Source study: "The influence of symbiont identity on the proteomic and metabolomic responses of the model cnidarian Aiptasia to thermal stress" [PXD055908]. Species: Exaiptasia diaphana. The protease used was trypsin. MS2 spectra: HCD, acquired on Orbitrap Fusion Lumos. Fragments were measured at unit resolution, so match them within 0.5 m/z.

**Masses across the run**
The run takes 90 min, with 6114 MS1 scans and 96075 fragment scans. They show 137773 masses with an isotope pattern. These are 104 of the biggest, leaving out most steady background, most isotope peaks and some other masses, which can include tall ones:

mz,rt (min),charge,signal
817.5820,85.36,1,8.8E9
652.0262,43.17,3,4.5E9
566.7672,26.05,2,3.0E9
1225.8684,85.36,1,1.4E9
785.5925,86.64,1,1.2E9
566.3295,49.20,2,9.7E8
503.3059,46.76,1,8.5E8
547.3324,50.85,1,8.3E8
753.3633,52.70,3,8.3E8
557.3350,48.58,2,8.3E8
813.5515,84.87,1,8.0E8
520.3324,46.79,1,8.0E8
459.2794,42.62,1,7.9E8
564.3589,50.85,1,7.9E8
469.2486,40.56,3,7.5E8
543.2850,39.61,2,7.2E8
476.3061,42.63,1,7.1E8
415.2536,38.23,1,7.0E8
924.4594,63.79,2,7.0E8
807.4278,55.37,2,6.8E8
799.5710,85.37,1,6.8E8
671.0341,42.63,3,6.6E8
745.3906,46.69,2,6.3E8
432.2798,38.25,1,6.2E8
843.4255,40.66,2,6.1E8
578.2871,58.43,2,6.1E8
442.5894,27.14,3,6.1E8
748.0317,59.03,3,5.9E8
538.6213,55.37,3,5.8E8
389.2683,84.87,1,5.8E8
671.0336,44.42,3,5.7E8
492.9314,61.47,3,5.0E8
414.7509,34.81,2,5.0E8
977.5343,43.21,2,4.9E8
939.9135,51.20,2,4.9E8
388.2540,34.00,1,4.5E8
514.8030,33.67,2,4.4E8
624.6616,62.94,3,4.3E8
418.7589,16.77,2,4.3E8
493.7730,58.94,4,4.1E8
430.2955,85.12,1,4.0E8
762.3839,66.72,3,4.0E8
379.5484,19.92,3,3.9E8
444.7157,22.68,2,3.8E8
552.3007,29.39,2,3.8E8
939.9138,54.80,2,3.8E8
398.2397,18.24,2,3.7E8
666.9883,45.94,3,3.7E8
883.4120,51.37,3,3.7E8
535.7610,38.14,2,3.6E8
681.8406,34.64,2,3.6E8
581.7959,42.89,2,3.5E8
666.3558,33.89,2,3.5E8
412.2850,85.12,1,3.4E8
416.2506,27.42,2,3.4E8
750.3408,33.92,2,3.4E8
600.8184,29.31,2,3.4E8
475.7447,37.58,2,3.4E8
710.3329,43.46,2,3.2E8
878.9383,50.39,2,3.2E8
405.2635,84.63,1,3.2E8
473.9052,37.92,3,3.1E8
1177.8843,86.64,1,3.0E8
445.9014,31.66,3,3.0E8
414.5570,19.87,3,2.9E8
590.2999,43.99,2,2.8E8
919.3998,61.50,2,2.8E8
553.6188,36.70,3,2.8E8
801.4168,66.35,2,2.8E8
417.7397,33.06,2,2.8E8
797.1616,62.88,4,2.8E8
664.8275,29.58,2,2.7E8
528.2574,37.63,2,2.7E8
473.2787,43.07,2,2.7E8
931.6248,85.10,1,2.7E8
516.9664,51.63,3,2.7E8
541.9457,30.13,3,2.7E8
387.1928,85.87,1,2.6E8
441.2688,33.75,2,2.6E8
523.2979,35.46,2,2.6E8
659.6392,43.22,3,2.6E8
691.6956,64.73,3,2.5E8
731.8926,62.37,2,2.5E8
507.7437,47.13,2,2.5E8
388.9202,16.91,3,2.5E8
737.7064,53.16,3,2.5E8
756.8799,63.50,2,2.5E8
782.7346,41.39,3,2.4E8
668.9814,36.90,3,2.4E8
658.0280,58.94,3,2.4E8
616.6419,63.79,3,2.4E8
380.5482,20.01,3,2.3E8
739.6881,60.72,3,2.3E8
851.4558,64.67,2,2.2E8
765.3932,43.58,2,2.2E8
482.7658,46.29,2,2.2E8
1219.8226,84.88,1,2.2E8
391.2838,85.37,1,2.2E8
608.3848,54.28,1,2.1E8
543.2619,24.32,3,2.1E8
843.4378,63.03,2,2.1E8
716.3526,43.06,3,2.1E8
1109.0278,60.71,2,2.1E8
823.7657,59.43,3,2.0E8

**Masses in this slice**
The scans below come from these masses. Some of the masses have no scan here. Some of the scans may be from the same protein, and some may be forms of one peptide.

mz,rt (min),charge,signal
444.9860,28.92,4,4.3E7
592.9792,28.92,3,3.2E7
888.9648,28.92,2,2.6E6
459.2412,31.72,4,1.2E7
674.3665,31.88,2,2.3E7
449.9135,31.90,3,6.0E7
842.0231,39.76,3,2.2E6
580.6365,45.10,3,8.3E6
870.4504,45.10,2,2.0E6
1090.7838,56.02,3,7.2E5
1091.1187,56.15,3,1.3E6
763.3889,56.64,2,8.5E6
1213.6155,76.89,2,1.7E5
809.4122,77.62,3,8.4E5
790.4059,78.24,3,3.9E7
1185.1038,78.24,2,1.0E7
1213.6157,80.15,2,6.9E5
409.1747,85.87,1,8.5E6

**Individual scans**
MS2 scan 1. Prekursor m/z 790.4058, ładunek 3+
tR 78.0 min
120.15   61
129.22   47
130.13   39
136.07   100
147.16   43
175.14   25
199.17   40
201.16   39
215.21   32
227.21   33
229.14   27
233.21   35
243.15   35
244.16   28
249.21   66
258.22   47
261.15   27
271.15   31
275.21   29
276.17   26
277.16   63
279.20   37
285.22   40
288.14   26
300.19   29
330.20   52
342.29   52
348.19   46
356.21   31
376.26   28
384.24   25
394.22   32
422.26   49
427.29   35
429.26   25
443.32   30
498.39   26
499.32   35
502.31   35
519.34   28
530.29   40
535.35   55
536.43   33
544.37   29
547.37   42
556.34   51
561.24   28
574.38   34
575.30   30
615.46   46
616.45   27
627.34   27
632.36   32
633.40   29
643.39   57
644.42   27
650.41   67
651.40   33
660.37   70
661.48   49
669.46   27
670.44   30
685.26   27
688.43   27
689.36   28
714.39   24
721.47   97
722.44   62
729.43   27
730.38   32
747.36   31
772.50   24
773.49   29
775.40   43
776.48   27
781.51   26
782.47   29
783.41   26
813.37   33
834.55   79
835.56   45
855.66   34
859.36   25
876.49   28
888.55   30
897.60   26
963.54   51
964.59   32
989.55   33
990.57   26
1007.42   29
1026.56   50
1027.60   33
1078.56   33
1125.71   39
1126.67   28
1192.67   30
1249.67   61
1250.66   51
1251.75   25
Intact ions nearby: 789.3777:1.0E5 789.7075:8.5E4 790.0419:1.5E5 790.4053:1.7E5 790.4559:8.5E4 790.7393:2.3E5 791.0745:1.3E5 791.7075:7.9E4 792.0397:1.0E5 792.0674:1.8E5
Labelled peaks:
  147.16 y1
  275.21 y2
  422.26 y3
  535.35 y4
  650.41 y5
  721.47 y6
  834.55 y7
  963.54 y8
  1078.56 y9
  1192.67 y10
  1249.67 y11
  855.66 y15^2
  277.16 b2
  376.26 b3
  547.37 b5
  660.37 b6
  1007.42 b9
  561.24 b10^2
  249.21 a2
  348.19 a3
  519.34 a5
  729.43 a7
  120.15 immonium F
  136.07 immonium Y
  651.40 y5 iso1
  835.56 y7 iso1
  964.59 y8 iso1
  1250.66 y11 iso1
Peptide: IYVGNLPYSIGNDELADLFQK
Chance of being right: 99%

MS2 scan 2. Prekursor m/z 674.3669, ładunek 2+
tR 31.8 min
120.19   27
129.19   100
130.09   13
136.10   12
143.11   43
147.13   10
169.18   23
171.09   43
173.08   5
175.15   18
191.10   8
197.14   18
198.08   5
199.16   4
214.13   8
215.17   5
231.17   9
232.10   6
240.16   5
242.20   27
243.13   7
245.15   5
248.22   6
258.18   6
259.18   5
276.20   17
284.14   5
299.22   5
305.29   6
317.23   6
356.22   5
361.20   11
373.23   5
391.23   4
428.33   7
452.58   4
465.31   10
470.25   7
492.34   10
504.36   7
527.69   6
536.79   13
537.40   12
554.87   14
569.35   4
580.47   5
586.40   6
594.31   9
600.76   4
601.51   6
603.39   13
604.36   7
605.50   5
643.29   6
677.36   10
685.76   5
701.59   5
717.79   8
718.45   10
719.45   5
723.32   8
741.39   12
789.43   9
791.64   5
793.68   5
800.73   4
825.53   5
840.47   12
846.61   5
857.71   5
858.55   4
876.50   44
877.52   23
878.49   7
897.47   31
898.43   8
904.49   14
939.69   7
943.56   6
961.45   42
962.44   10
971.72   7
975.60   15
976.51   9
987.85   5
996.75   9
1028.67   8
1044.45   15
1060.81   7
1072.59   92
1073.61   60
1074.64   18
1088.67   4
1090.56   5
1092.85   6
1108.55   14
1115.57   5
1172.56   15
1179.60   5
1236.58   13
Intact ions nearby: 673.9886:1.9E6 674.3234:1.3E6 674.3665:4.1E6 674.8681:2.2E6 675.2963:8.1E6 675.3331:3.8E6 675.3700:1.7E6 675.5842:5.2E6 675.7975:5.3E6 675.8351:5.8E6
Labelled peaks:
  175.15 y1
  391.23 y3
  504.36 y4
  603.39 y5
  718.45 y6
  789.43 y7
  876.50 y8
  975.60 y9
  1072.59 y10
  536.79 y10^2
  276.20 b2
  586.40 y5-NH3
  258.18 b2-H2O
  356.22 b3-NH3
  248.22 a2
  604.36 y5 iso1
  719.45 y6 iso1
  877.52 y8 iso1
  976.51 y9 iso1
  1073.61 y10 iso1
Peptide: FKPVSADVITDR
Chance of being right: 99%

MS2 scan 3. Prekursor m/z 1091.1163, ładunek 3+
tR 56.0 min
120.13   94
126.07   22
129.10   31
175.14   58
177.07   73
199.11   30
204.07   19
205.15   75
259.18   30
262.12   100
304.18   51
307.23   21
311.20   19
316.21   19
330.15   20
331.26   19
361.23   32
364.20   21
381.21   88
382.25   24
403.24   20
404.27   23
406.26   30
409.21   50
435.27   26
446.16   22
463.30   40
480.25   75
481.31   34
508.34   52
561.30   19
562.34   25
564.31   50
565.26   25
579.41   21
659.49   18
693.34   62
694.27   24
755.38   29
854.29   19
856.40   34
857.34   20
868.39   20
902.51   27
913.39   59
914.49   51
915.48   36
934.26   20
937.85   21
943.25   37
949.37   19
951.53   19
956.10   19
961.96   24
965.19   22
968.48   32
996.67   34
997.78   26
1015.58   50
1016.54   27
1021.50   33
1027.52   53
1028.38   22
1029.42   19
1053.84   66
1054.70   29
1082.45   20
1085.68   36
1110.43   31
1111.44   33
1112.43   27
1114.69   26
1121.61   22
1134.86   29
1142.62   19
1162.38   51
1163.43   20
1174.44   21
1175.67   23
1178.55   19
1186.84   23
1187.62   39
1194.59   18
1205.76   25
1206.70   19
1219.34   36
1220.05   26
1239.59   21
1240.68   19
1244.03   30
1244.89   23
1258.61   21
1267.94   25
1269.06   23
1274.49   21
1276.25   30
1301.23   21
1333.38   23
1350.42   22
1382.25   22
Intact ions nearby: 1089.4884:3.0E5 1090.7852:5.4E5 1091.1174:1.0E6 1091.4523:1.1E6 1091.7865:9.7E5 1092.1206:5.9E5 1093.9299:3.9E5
Labelled peaks:
  175.14 y1
  404.27 y3
  564.31 y4
  693.34 y5
  856.40 y6
  913.39 y7
  1027.52 y8
  1174.44 y9
  996.67 y16^2
  1053.84 y17^2
  1111.44 y18^2
  1175.67 y19^2
  1219.34 y20^2
  1276.25 y21^2
  1382.25 y23^2
  205.15 b2
  262.12 b3
  409.21 b4
  508.34 b5
  177.07 a2
  579.41 a6
  120.13 immonium F
  694.27 y5 iso1
  857.34 y6 iso1
  1028.38 y8 iso1
Peptide: GFGFVVLNSQDDVKDAC[+57.0215]DEM[+15.9949]NGYEC[+57.0215]NDR at M+1
Chance of being right: 70%
Other candidates: GFGFVVLNSQ[+0.9840]DDVKDAC[+57.0215]DEM[+15.9949]NGYEC[+57.0215]NDR (prob. 10%); GFGFVVLN[+0.9840]SQDDVKDAC[+57.0215]DEM[+15.9949]NGYEC[+57.0215]NDR (prob. 5%)

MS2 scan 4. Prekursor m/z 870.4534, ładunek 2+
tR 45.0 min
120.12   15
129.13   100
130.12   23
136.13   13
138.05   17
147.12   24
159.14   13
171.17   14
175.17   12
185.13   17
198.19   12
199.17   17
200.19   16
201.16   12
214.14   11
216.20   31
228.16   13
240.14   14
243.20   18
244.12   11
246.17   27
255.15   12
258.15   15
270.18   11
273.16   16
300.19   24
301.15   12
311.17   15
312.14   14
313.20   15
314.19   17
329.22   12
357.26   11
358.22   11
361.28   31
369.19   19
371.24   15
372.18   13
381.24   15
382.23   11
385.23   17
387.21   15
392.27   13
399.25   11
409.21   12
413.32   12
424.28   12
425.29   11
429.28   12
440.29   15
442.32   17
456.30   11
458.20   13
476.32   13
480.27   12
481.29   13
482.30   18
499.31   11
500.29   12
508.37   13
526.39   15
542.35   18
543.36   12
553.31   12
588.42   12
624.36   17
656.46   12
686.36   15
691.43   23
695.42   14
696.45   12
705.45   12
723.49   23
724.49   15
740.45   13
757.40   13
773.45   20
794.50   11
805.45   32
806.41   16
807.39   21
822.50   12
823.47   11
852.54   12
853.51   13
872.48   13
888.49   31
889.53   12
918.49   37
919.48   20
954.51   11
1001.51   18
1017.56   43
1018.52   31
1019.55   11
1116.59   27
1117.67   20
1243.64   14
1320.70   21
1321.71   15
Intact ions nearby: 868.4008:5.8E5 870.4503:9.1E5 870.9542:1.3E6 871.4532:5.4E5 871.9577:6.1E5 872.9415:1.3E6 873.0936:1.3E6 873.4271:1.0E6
Labelled peaks:
  147.12 y1
  246.17 y2
  361.28 y3
  476.32 y4
  691.43 y6
  805.45 y7
  918.49 y8
  1017.56 y9
  1116.59 y10
  1320.70 y12
  216.20 b2
  273.16 b3
  624.36 b6
  723.49 b7
  822.50 b8
  129.13 y1-H2O
  228.16 y2-H2O
  198.19 b2-H2O
  199.17 b2-NH3
  255.15 b3-H2O
  705.45 b7-H2O
  392.27 a4
  695.42 a7
  120.12 immonium F
  806.41 y7 iso1
  919.48 y8 iso1
  1018.52 y9 iso1
  1117.67 y10 iso1
  1321.71 y12 iso1
Peptide: SKGFGFVVLNSQDDVK
Chance of being right: 99%

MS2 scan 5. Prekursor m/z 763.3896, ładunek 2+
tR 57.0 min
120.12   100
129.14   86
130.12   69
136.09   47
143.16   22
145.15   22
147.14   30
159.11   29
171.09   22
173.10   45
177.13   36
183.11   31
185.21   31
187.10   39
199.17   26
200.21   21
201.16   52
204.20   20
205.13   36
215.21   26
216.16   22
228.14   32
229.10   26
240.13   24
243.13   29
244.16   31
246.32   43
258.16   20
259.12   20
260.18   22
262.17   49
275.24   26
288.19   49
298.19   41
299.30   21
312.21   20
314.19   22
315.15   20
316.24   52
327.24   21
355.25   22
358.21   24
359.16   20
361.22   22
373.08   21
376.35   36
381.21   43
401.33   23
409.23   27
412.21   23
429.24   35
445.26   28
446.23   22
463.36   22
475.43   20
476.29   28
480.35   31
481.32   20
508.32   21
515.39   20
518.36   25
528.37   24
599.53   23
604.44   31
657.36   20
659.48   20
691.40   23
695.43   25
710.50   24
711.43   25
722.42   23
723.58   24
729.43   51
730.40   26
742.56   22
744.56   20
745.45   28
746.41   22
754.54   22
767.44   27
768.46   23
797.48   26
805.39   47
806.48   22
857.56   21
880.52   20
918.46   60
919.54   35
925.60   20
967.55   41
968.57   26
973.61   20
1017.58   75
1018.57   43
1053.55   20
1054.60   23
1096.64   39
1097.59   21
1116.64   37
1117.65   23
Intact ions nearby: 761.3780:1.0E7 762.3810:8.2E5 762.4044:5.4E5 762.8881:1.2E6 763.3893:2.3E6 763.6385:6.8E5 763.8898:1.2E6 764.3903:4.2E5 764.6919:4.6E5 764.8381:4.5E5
Labelled peaks:
  147.14 y1
  246.32 y2
  361.22 y3
  476.29 y4
  604.44 y5
  691.40 y6
  805.39 y7
  918.46 y8
  1017.58 y9
  1116.64 y10
  205.13 b2
  262.17 b3
  409.23 b4
  508.32 b5
  129.14 y1-H2O
  228.14 y2-H2O
  187.10 b2-H2O
  244.16 b3-H2O
  177.13 a2
  381.21 a4
  480.35 a5
  120.12 immonium F
  806.48 y7 iso1
  919.54 y8 iso1
  1018.57 y9 iso1
  1117.65 y10 iso1
Peptide: GFGFVVLNSQDDVK at M+1
Chance of being right: 99%

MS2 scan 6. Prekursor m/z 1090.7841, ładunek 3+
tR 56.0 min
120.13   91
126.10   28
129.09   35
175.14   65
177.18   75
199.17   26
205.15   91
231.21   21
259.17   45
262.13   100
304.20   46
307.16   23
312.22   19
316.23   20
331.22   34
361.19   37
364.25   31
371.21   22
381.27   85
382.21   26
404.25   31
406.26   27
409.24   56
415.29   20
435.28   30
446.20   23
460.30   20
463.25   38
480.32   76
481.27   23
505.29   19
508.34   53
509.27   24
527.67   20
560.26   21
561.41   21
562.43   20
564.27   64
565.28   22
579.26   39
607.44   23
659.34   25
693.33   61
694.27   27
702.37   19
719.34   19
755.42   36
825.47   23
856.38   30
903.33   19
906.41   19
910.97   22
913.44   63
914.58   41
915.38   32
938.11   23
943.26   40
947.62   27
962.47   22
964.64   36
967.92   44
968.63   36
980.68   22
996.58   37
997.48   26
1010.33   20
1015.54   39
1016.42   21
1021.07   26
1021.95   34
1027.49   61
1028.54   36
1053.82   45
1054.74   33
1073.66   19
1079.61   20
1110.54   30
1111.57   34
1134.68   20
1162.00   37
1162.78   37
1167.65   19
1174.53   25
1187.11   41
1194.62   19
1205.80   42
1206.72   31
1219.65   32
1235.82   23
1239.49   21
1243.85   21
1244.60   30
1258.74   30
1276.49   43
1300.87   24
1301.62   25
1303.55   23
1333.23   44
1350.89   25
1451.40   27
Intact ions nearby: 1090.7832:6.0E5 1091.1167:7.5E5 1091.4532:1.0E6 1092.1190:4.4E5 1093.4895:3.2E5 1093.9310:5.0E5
Labelled peaks:
  175.14 y1
  404.25 y3
  564.27 y4
  693.33 y5
  856.38 y6
  913.44 y7
  1027.49 y8
  1174.53 y9
  1303.55 y10
  825.47 y13^2
  996.58 y16^2
  1053.82 y17^2
  1111.57 y18^2
  205.15 b2
  262.13 b3
  409.24 b4
  508.34 b5
  607.44 b6
  177.18 a2
  120.13 immonium F
  509.27 b5 iso1
  565.28 y4 iso1
  694.27 y5 iso1
  914.58 y7 iso1
  1028.54 y8 iso1
Peptide: GFGFVVLNSQDDVKDAC[+57.0215]DEM[+15.9949]NGYEC[+57.0215]NDR
Chance of being right: 99%

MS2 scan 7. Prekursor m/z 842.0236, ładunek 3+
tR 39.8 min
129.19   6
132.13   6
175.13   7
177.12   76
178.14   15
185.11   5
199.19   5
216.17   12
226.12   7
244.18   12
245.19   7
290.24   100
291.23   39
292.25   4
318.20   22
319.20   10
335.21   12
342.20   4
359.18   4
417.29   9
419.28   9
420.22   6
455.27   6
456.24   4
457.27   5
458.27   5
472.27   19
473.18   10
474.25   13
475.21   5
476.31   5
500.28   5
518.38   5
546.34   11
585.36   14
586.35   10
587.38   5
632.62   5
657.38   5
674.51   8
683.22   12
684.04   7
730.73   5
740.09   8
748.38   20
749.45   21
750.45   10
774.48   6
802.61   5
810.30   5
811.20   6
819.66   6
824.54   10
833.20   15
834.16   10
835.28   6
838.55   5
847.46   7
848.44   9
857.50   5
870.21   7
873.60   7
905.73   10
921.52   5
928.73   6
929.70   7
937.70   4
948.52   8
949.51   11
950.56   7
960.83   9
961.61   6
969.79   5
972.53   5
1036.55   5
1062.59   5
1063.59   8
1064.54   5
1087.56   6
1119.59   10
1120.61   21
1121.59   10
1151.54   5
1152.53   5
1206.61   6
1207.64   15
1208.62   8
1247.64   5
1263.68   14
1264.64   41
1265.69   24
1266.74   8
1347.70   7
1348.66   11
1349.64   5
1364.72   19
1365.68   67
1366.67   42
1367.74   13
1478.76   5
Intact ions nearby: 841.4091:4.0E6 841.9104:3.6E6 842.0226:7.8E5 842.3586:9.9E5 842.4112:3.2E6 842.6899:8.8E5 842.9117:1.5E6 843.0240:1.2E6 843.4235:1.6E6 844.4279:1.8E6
Labelled peaks:
  417.29 y3
  546.34 y4
  774.48 y6
  921.52 y7
  1036.55 y8
  1151.54 y9
  1264.64 y10
  870.21 y14^2
  905.73 y15^2
  244.18 b2
  359.18 b3
  474.25 b4
  857.50 b8
  802.61 b14^2
  129.19 y1-H2O
  226.12 b2-H2O
  342.20 b3-NH3
  457.27 b4-NH3
  216.17 a2
  475.21 b4 iso1
  1152.53 y9 iso1
  1265.69 y10 iso1
Peptide: NEDDIQAAC[+57.0215]NELDDM[+15.9949]EVENRK
Chance of being right: 90%

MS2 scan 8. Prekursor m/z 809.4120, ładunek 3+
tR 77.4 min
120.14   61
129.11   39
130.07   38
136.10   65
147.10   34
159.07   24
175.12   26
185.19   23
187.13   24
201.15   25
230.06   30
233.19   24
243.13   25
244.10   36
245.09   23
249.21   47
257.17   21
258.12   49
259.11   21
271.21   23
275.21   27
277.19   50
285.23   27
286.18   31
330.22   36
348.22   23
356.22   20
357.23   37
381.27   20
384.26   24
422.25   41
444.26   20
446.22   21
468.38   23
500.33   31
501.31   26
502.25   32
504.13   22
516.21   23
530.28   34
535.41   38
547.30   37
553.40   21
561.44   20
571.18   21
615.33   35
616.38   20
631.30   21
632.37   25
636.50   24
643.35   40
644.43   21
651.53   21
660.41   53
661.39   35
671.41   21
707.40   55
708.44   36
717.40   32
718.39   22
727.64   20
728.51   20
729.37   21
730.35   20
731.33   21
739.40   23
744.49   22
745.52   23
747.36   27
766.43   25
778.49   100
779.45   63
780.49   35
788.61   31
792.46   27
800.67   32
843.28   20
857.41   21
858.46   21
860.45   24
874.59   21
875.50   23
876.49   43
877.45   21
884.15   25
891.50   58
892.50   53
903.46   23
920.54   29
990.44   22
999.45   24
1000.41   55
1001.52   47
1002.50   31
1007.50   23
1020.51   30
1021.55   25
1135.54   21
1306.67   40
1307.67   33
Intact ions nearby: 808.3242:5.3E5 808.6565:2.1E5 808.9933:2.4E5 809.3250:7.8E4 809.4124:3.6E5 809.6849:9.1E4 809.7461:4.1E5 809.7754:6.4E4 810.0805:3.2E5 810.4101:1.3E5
Relative to scan 1, the neutral mass is about 57.02 Da heavier. Shared peaks include that scan's b2, b5, b6, b9, y1, y2, y3 and y4. Moved by the same mass: that scan's y5 to 707.40, y6 to 778.49, y7 to 891.50, y8 to 1020.51, y9 to 1135.54.
Labelled peaks:
  147.10 y1
  275.21 y2
  422.25 y3
  535.41 y4
  707.40 y5
  778.49 y6
  891.50 y7
  1020.51 y8
  1135.54 y9
  1306.67 y11
  884.15 y15^2
  277.19 b2
  547.30 b5
  660.41 b6
  920.54 b8
  1007.50 b9
  860.45 b16^2
  129.11 y1-H2O
  257.17 y2-H2O
  530.28 b5-NH3
  643.35 b6-NH3
  739.40 b7-H2O
  903.46 b8-NH3
  249.21 a2
  348.22 a3
  632.37 a6
  120.14 immonium F
  136.10 immonium Y
  644.43 b6-NH3 iso1
  779.45 y6 iso1
  1307.67 y11 iso1
Peptide: IYVGNLPYSIGNDELAD[+57.0215]LFQK
Chance of being right: 90%

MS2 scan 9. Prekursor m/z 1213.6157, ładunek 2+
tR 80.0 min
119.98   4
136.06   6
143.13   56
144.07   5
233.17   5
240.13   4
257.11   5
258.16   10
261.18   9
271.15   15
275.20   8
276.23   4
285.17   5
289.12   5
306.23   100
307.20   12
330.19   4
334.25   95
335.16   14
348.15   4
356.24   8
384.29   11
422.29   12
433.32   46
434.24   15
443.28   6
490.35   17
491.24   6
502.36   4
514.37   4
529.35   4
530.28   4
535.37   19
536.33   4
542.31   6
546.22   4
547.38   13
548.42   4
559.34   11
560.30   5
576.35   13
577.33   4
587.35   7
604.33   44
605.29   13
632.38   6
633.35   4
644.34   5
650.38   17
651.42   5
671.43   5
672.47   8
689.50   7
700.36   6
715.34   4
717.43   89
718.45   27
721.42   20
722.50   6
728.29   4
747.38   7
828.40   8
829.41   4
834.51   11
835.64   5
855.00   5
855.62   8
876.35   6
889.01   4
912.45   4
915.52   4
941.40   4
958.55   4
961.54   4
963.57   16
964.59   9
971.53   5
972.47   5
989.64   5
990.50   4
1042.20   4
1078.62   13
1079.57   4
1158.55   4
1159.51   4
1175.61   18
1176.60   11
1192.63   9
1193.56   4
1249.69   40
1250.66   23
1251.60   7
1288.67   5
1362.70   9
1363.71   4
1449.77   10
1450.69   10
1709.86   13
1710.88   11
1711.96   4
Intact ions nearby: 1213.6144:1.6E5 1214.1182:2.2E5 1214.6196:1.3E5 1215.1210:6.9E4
The same neutral mass as scan 8, in a different charge state, but 3 min later. A modification may sit on another residue here, which would move the fragments between the two sites. Shared peaks include that scan's y2, y3 and y4.
Labelled peaks:
  275.20 y2
  422.29 y3
  535.37 y4
  650.38 y5
  721.42 y6
  834.51 y7
  963.57 y8
  1078.62 y9
  1192.63 y10
  1249.69 y11
  1362.70 y12
  1449.77 y13
  1709.86 y15
  855.62 y15^2
  334.25 b2
  433.32 b3
  490.35 b4
  604.33 b5
  717.43 b6
  257.11 y2-H2O
  258.16 y2-NH3
  632.38 y5-H2O
  1175.61 y10-NH3
  587.35 b5-NH3
  700.36 b6-NH3
  143.13 a1
  306.23 a2
  576.35 a5
  689.50 a6
  119.98 immonium F
  136.06 immonium Y
  434.24 b3 iso1
  491.24 b4 iso1
  536.33 y4 iso1
  605.29 b5 iso1
  651.42 y5 iso1
  718.45 b6 iso1
  722.50 y6 iso1
  835.64 y7 iso1
  964.59 y8 iso1
  1079.57 y9 iso1
  1176.60 y10-NH3 iso1
  1193.56 y10 iso1
  1250.66 y11 iso1
  1363.71 y12 iso1
  1450.69 y13 iso1
  1710.88 y15 iso1
Peptide: [+57.0215]-IYVGNLPYSIGNDELADLFQK
Chance of being right: 75%

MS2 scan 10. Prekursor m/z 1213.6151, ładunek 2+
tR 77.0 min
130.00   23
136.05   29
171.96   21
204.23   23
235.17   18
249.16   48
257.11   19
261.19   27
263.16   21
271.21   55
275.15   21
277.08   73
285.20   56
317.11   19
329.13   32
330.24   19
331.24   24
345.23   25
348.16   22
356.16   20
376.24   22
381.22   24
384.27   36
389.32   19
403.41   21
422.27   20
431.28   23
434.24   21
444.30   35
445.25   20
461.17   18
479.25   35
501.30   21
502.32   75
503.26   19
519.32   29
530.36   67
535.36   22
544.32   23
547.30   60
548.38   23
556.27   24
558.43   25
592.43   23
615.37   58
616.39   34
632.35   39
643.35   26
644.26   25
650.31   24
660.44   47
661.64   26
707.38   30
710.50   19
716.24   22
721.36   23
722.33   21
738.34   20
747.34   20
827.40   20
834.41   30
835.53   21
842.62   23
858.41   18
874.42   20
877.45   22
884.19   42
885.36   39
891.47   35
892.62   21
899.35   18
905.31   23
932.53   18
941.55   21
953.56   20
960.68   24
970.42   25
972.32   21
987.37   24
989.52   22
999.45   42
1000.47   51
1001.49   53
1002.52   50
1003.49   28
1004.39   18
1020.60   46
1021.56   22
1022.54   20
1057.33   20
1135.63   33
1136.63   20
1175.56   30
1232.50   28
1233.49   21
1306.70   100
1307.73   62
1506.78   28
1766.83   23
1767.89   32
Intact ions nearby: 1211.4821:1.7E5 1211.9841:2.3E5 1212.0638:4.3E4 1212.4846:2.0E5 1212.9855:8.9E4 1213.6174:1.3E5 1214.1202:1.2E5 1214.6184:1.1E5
The same neutral mass as scan 8, in a different charge state and at about the same time. A modification may sit on another residue here, which would move the fragments between the two sites. Recurring here: that scan's b6, y2, y3, y4, y8, y9, y11 and y15^2.
Labelled peaks:
  275.15 y2
  422.27 y3
  535.36 y4
  650.31 y5
  721.36 y6
  834.41 y7
  1020.60 y8
  1135.63 y9
  1306.70 y11
  710.50 y12^2
  1506.78 y13
  1766.83 y15
  884.19 y15^2
  277.08 b2
  376.24 b3
  547.30 b5
  660.44 b6
  530.36 b5-NH3
  643.35 b6-NH3
  989.52 b9-H2O
  249.16 a2
  519.32 a5
  632.35 y5-H2O or a6
  136.05 immonium Y
  548.38 b5 iso1
  1021.56 y8 iso1
  1136.63 y9 iso1
  1307.73 y11 iso1
Peptide: IYVGNLPYSIGNDE[+57.0215]LADLFQK
Chance of being right: 65%

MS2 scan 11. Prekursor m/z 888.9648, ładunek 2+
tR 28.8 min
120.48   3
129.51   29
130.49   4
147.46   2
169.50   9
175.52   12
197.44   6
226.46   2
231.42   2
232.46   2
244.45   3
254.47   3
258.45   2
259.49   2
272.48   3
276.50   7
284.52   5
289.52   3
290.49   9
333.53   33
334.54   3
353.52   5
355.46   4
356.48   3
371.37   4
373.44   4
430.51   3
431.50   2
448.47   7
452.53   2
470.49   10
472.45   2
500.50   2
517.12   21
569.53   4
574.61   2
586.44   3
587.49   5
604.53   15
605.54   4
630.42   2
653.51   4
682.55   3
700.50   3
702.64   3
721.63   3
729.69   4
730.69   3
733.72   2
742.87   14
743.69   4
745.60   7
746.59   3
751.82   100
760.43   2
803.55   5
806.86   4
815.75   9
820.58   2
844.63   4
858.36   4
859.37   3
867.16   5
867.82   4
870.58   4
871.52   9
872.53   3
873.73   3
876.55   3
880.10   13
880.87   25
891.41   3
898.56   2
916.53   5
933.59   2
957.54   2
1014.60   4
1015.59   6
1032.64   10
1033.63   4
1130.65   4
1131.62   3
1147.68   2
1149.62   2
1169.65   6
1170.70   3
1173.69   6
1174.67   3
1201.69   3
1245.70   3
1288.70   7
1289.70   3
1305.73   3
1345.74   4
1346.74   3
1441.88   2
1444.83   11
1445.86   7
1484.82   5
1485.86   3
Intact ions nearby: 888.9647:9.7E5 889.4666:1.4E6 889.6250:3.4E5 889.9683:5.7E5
Compared with scan 2, the neutral mass is about 429.20 Da heavier. The peaks in common include scan 2's b2 and y1. Shifted by that mass: that scan's y3 to 820.58 (y7 here), y4 to 933.59 (y8 here), y5 to 1032.64 (y9 here), y6 to 1147.68 (y10 here), y8 to 1305.73 (y12 here).
Labelled peaks:
  175.52 y1
  333.53 y3
  448.47 y4
  604.53 y5
  820.58 y7
  933.59 y8
  1032.64 y9
  517.12 y9^2
  1147.68 y10
  1305.73 y12
  751.82 y14^2
  815.75 y15^2
  276.50 b2
  373.44 b3
  472.45 b4
  630.42 b6
  745.60 b7
  844.63 b8
  1173.69 b11
  1444.83 b13
  586.44 y5-H2O
  803.55 y7-NH3
  742.87 y14-H2O^2
  258.45 b2-H2O
  355.46 b3-H2O
  470.49 b9-H2O^2
  880.10 parent-H2O^2
  605.54 y5 iso1
  746.59 b7 iso1
  1033.63 y9 iso1
  1174.67 b11 iso1
  1445.86 b13 iso1
Peptide: FKPVSADVITDRDTGR
Chance of being right: 99%

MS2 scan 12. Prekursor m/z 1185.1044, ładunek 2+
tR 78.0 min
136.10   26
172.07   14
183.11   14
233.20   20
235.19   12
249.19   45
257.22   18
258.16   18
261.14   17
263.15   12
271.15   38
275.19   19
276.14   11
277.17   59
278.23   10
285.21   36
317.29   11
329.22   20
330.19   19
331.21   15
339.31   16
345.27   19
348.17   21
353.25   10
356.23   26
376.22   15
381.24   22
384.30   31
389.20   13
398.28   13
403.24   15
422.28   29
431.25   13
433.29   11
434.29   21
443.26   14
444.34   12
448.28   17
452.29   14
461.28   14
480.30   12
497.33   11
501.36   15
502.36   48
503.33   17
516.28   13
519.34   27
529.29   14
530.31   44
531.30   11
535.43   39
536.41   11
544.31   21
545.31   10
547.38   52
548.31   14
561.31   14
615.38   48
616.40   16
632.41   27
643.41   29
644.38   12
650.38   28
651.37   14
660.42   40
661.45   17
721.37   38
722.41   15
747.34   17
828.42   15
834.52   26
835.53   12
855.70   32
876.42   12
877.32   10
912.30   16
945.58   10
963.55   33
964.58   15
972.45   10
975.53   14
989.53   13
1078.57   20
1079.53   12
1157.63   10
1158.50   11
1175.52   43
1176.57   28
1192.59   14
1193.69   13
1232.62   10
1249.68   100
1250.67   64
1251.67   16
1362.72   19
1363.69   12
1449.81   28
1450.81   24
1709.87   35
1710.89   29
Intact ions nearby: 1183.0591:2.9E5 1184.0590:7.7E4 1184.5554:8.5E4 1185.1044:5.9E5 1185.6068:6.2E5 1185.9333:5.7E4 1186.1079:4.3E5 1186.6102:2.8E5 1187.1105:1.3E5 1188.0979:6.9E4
The same neutral mass as scan 1, in a different charge state and at about the same time. The peaks in common include scan 1's y5, y6, y7, y8, y9, y10, y11 and y15^2.
Labelled peaks:
  275.19 y2
  422.28 y3
  535.43 y4
  650.38 y5
  721.37 y6
  834.52 y7
  963.55 y8
  1078.57 y9
  1192.59 y10
  1249.68 y11
  1362.72 y12
  1449.81 y13
  1709.87 y15
  855.70 y15^2
  912.30 y16^2
  277.17 b2
  376.22 b3
  433.29 b4
  547.38 b5
  660.42 b6
  257.22 y2-H2O
  258.16 y2-NH3
  945.58 y8-H2O
  1232.62 y11-NH3
  529.29 b5-H2O
  530.31 b5-NH3
  643.41 b6-NH3
  989.53 b9-H2O
  249.19 a2
  519.34 a5
  632.41 a6 or y5-H2O
  136.10 immonium Y
  531.30 b5-NH3 iso1
  536.41 y4 iso1
  548.31 b5 iso1
  644.38 b6-NH3 iso1
  651.37 y5 iso1
  661.45 b6 iso1
  722.41 y6 iso1
  835.53 y7 iso1
  964.58 y8 iso1
  1079.53 y9 iso1
  1193.69 y10 iso1
  1250.67 y11 iso1
  1363.69 y12 iso1
  1450.81 y13 iso1
  1710.89 y15 iso1
Peptide: IYVGNLPYSIGNDELADLFQK
Chance of being right: 99%

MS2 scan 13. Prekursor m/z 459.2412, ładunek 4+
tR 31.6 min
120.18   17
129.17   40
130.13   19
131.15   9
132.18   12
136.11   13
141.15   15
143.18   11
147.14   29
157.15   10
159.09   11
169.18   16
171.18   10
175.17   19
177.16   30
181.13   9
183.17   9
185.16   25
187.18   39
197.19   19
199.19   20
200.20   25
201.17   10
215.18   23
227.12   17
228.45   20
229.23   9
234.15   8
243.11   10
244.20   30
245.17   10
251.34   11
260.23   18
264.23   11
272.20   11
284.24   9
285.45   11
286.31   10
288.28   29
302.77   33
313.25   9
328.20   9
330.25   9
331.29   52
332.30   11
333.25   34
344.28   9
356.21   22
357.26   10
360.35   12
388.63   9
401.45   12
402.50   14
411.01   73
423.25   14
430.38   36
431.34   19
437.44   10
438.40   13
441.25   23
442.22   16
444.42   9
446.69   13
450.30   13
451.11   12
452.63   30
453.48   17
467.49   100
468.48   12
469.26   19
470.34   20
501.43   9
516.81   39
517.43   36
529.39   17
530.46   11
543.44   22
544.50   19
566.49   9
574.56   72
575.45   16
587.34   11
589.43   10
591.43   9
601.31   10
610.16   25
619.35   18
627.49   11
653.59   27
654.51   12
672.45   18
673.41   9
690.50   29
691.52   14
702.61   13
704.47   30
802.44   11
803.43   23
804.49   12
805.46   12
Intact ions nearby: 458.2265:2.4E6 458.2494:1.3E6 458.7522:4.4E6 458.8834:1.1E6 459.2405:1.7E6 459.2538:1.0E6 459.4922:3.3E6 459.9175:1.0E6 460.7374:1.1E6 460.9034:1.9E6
Relative to scan 11, the neutral mass is about 57.02 Da heavier. Shared peaks include that scan's y1 and y9^2. Moved by the same mass: that scan's b3 to 430.38, b4 to 529.39.
Labelled peaks:
  175.17 y1
  302.77 y5^2
  411.01 y7^2
  467.49 y8^2
  516.81 y9^2
  574.56 y10^2
  653.59 y12^2
  430.38 b3
  529.39 b4
  177.16 a1
  333.25 y3 or b2
  120.18 immonium F
Peptide: [+57.0215]-FKPVSADVITDRDTGR
Chance of being right: 60%

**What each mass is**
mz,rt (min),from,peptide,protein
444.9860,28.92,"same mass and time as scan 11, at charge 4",FKPVSADVITDRDTGR,RRM domain-containing protein (A0A913XN93)
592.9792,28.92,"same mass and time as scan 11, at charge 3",FKPVSADVITDRDTGR,RRM domain-containing protein (A0A913XN93)
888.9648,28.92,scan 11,FKPVSADVITDRDTGR,RRM domain-containing protein (A0A913XN93)
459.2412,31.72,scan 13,[+57.0215]-FKPVSADVITDRDTGR (uncertain),"RRM domain-containing protein (A0A913XN93), if the peptide is right"
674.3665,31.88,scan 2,FKPVSADVITDR,RRM domain-containing protein (A0A913XN93)
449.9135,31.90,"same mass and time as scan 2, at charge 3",FKPVSADVITDR,RRM domain-containing protein (A0A913XN93)
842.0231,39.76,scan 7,NEDDIQAAC[+57.0215]NELDDM[+15.9949]EVENRK,RRM domain-containing protein (A0A913XN93)
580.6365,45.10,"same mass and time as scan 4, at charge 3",SKGFGFVVLNSQDDVK,RRM domain-containing protein (A0A913XN93)
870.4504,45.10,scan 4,SKGFGFVVLNSQDDVK,RRM domain-containing protein (A0A913XN93)
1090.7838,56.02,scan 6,GFGFVVLNSQDDVKDAC[+57.0215]DEM[+15.9949]NGYEC[+57.0215]NDR,RRM domain-containing protein (A0A913XN93)
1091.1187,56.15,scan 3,GFGFVVLNSQDDVKDAC[+57.0215]DEM[+15.9949]NGYEC[+57.0215]NDR at M+1 (modification uncertain),RRM domain-containing protein (A0A913XN93)
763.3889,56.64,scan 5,GFGFVVLNSQDDVK at M+1,RRM domain-containing protein (A0A913XN93)
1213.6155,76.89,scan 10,IYVGNLPYSIGNDE[+57.0215]LADLFQK (uncertain),"RRM domain-containing protein (A0A913XN93), if the peptide is right"
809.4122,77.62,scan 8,IYVGNLPYSIGNDELAD[+57.0215]LFQK,RRM domain-containing protein (A0A913XN93)
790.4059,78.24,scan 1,IYVGNLPYSIGNDELADLFQK,RRM domain-containing protein (A0A913XN93)
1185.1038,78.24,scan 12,IYVGNLPYSIGNDELADLFQK,RRM domain-containing protein (A0A913XN93)
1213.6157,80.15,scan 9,[+57.0215]-IYVGNLPYSIGNDELADLFQK (uncertain),"RRM domain-containing protein (A0A913XN93), if the peptide is right"
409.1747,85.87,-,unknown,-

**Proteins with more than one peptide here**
- Scans 1, 2, 3, 4, 5, 6, 7, 8, 11 and 12: 7 peptides of RRM domain-containing protein (A0A913XN93). These scans cover residues 56-76 and 249-315 of its 407 residues. Scans 9, 10 and 13 may belong here too.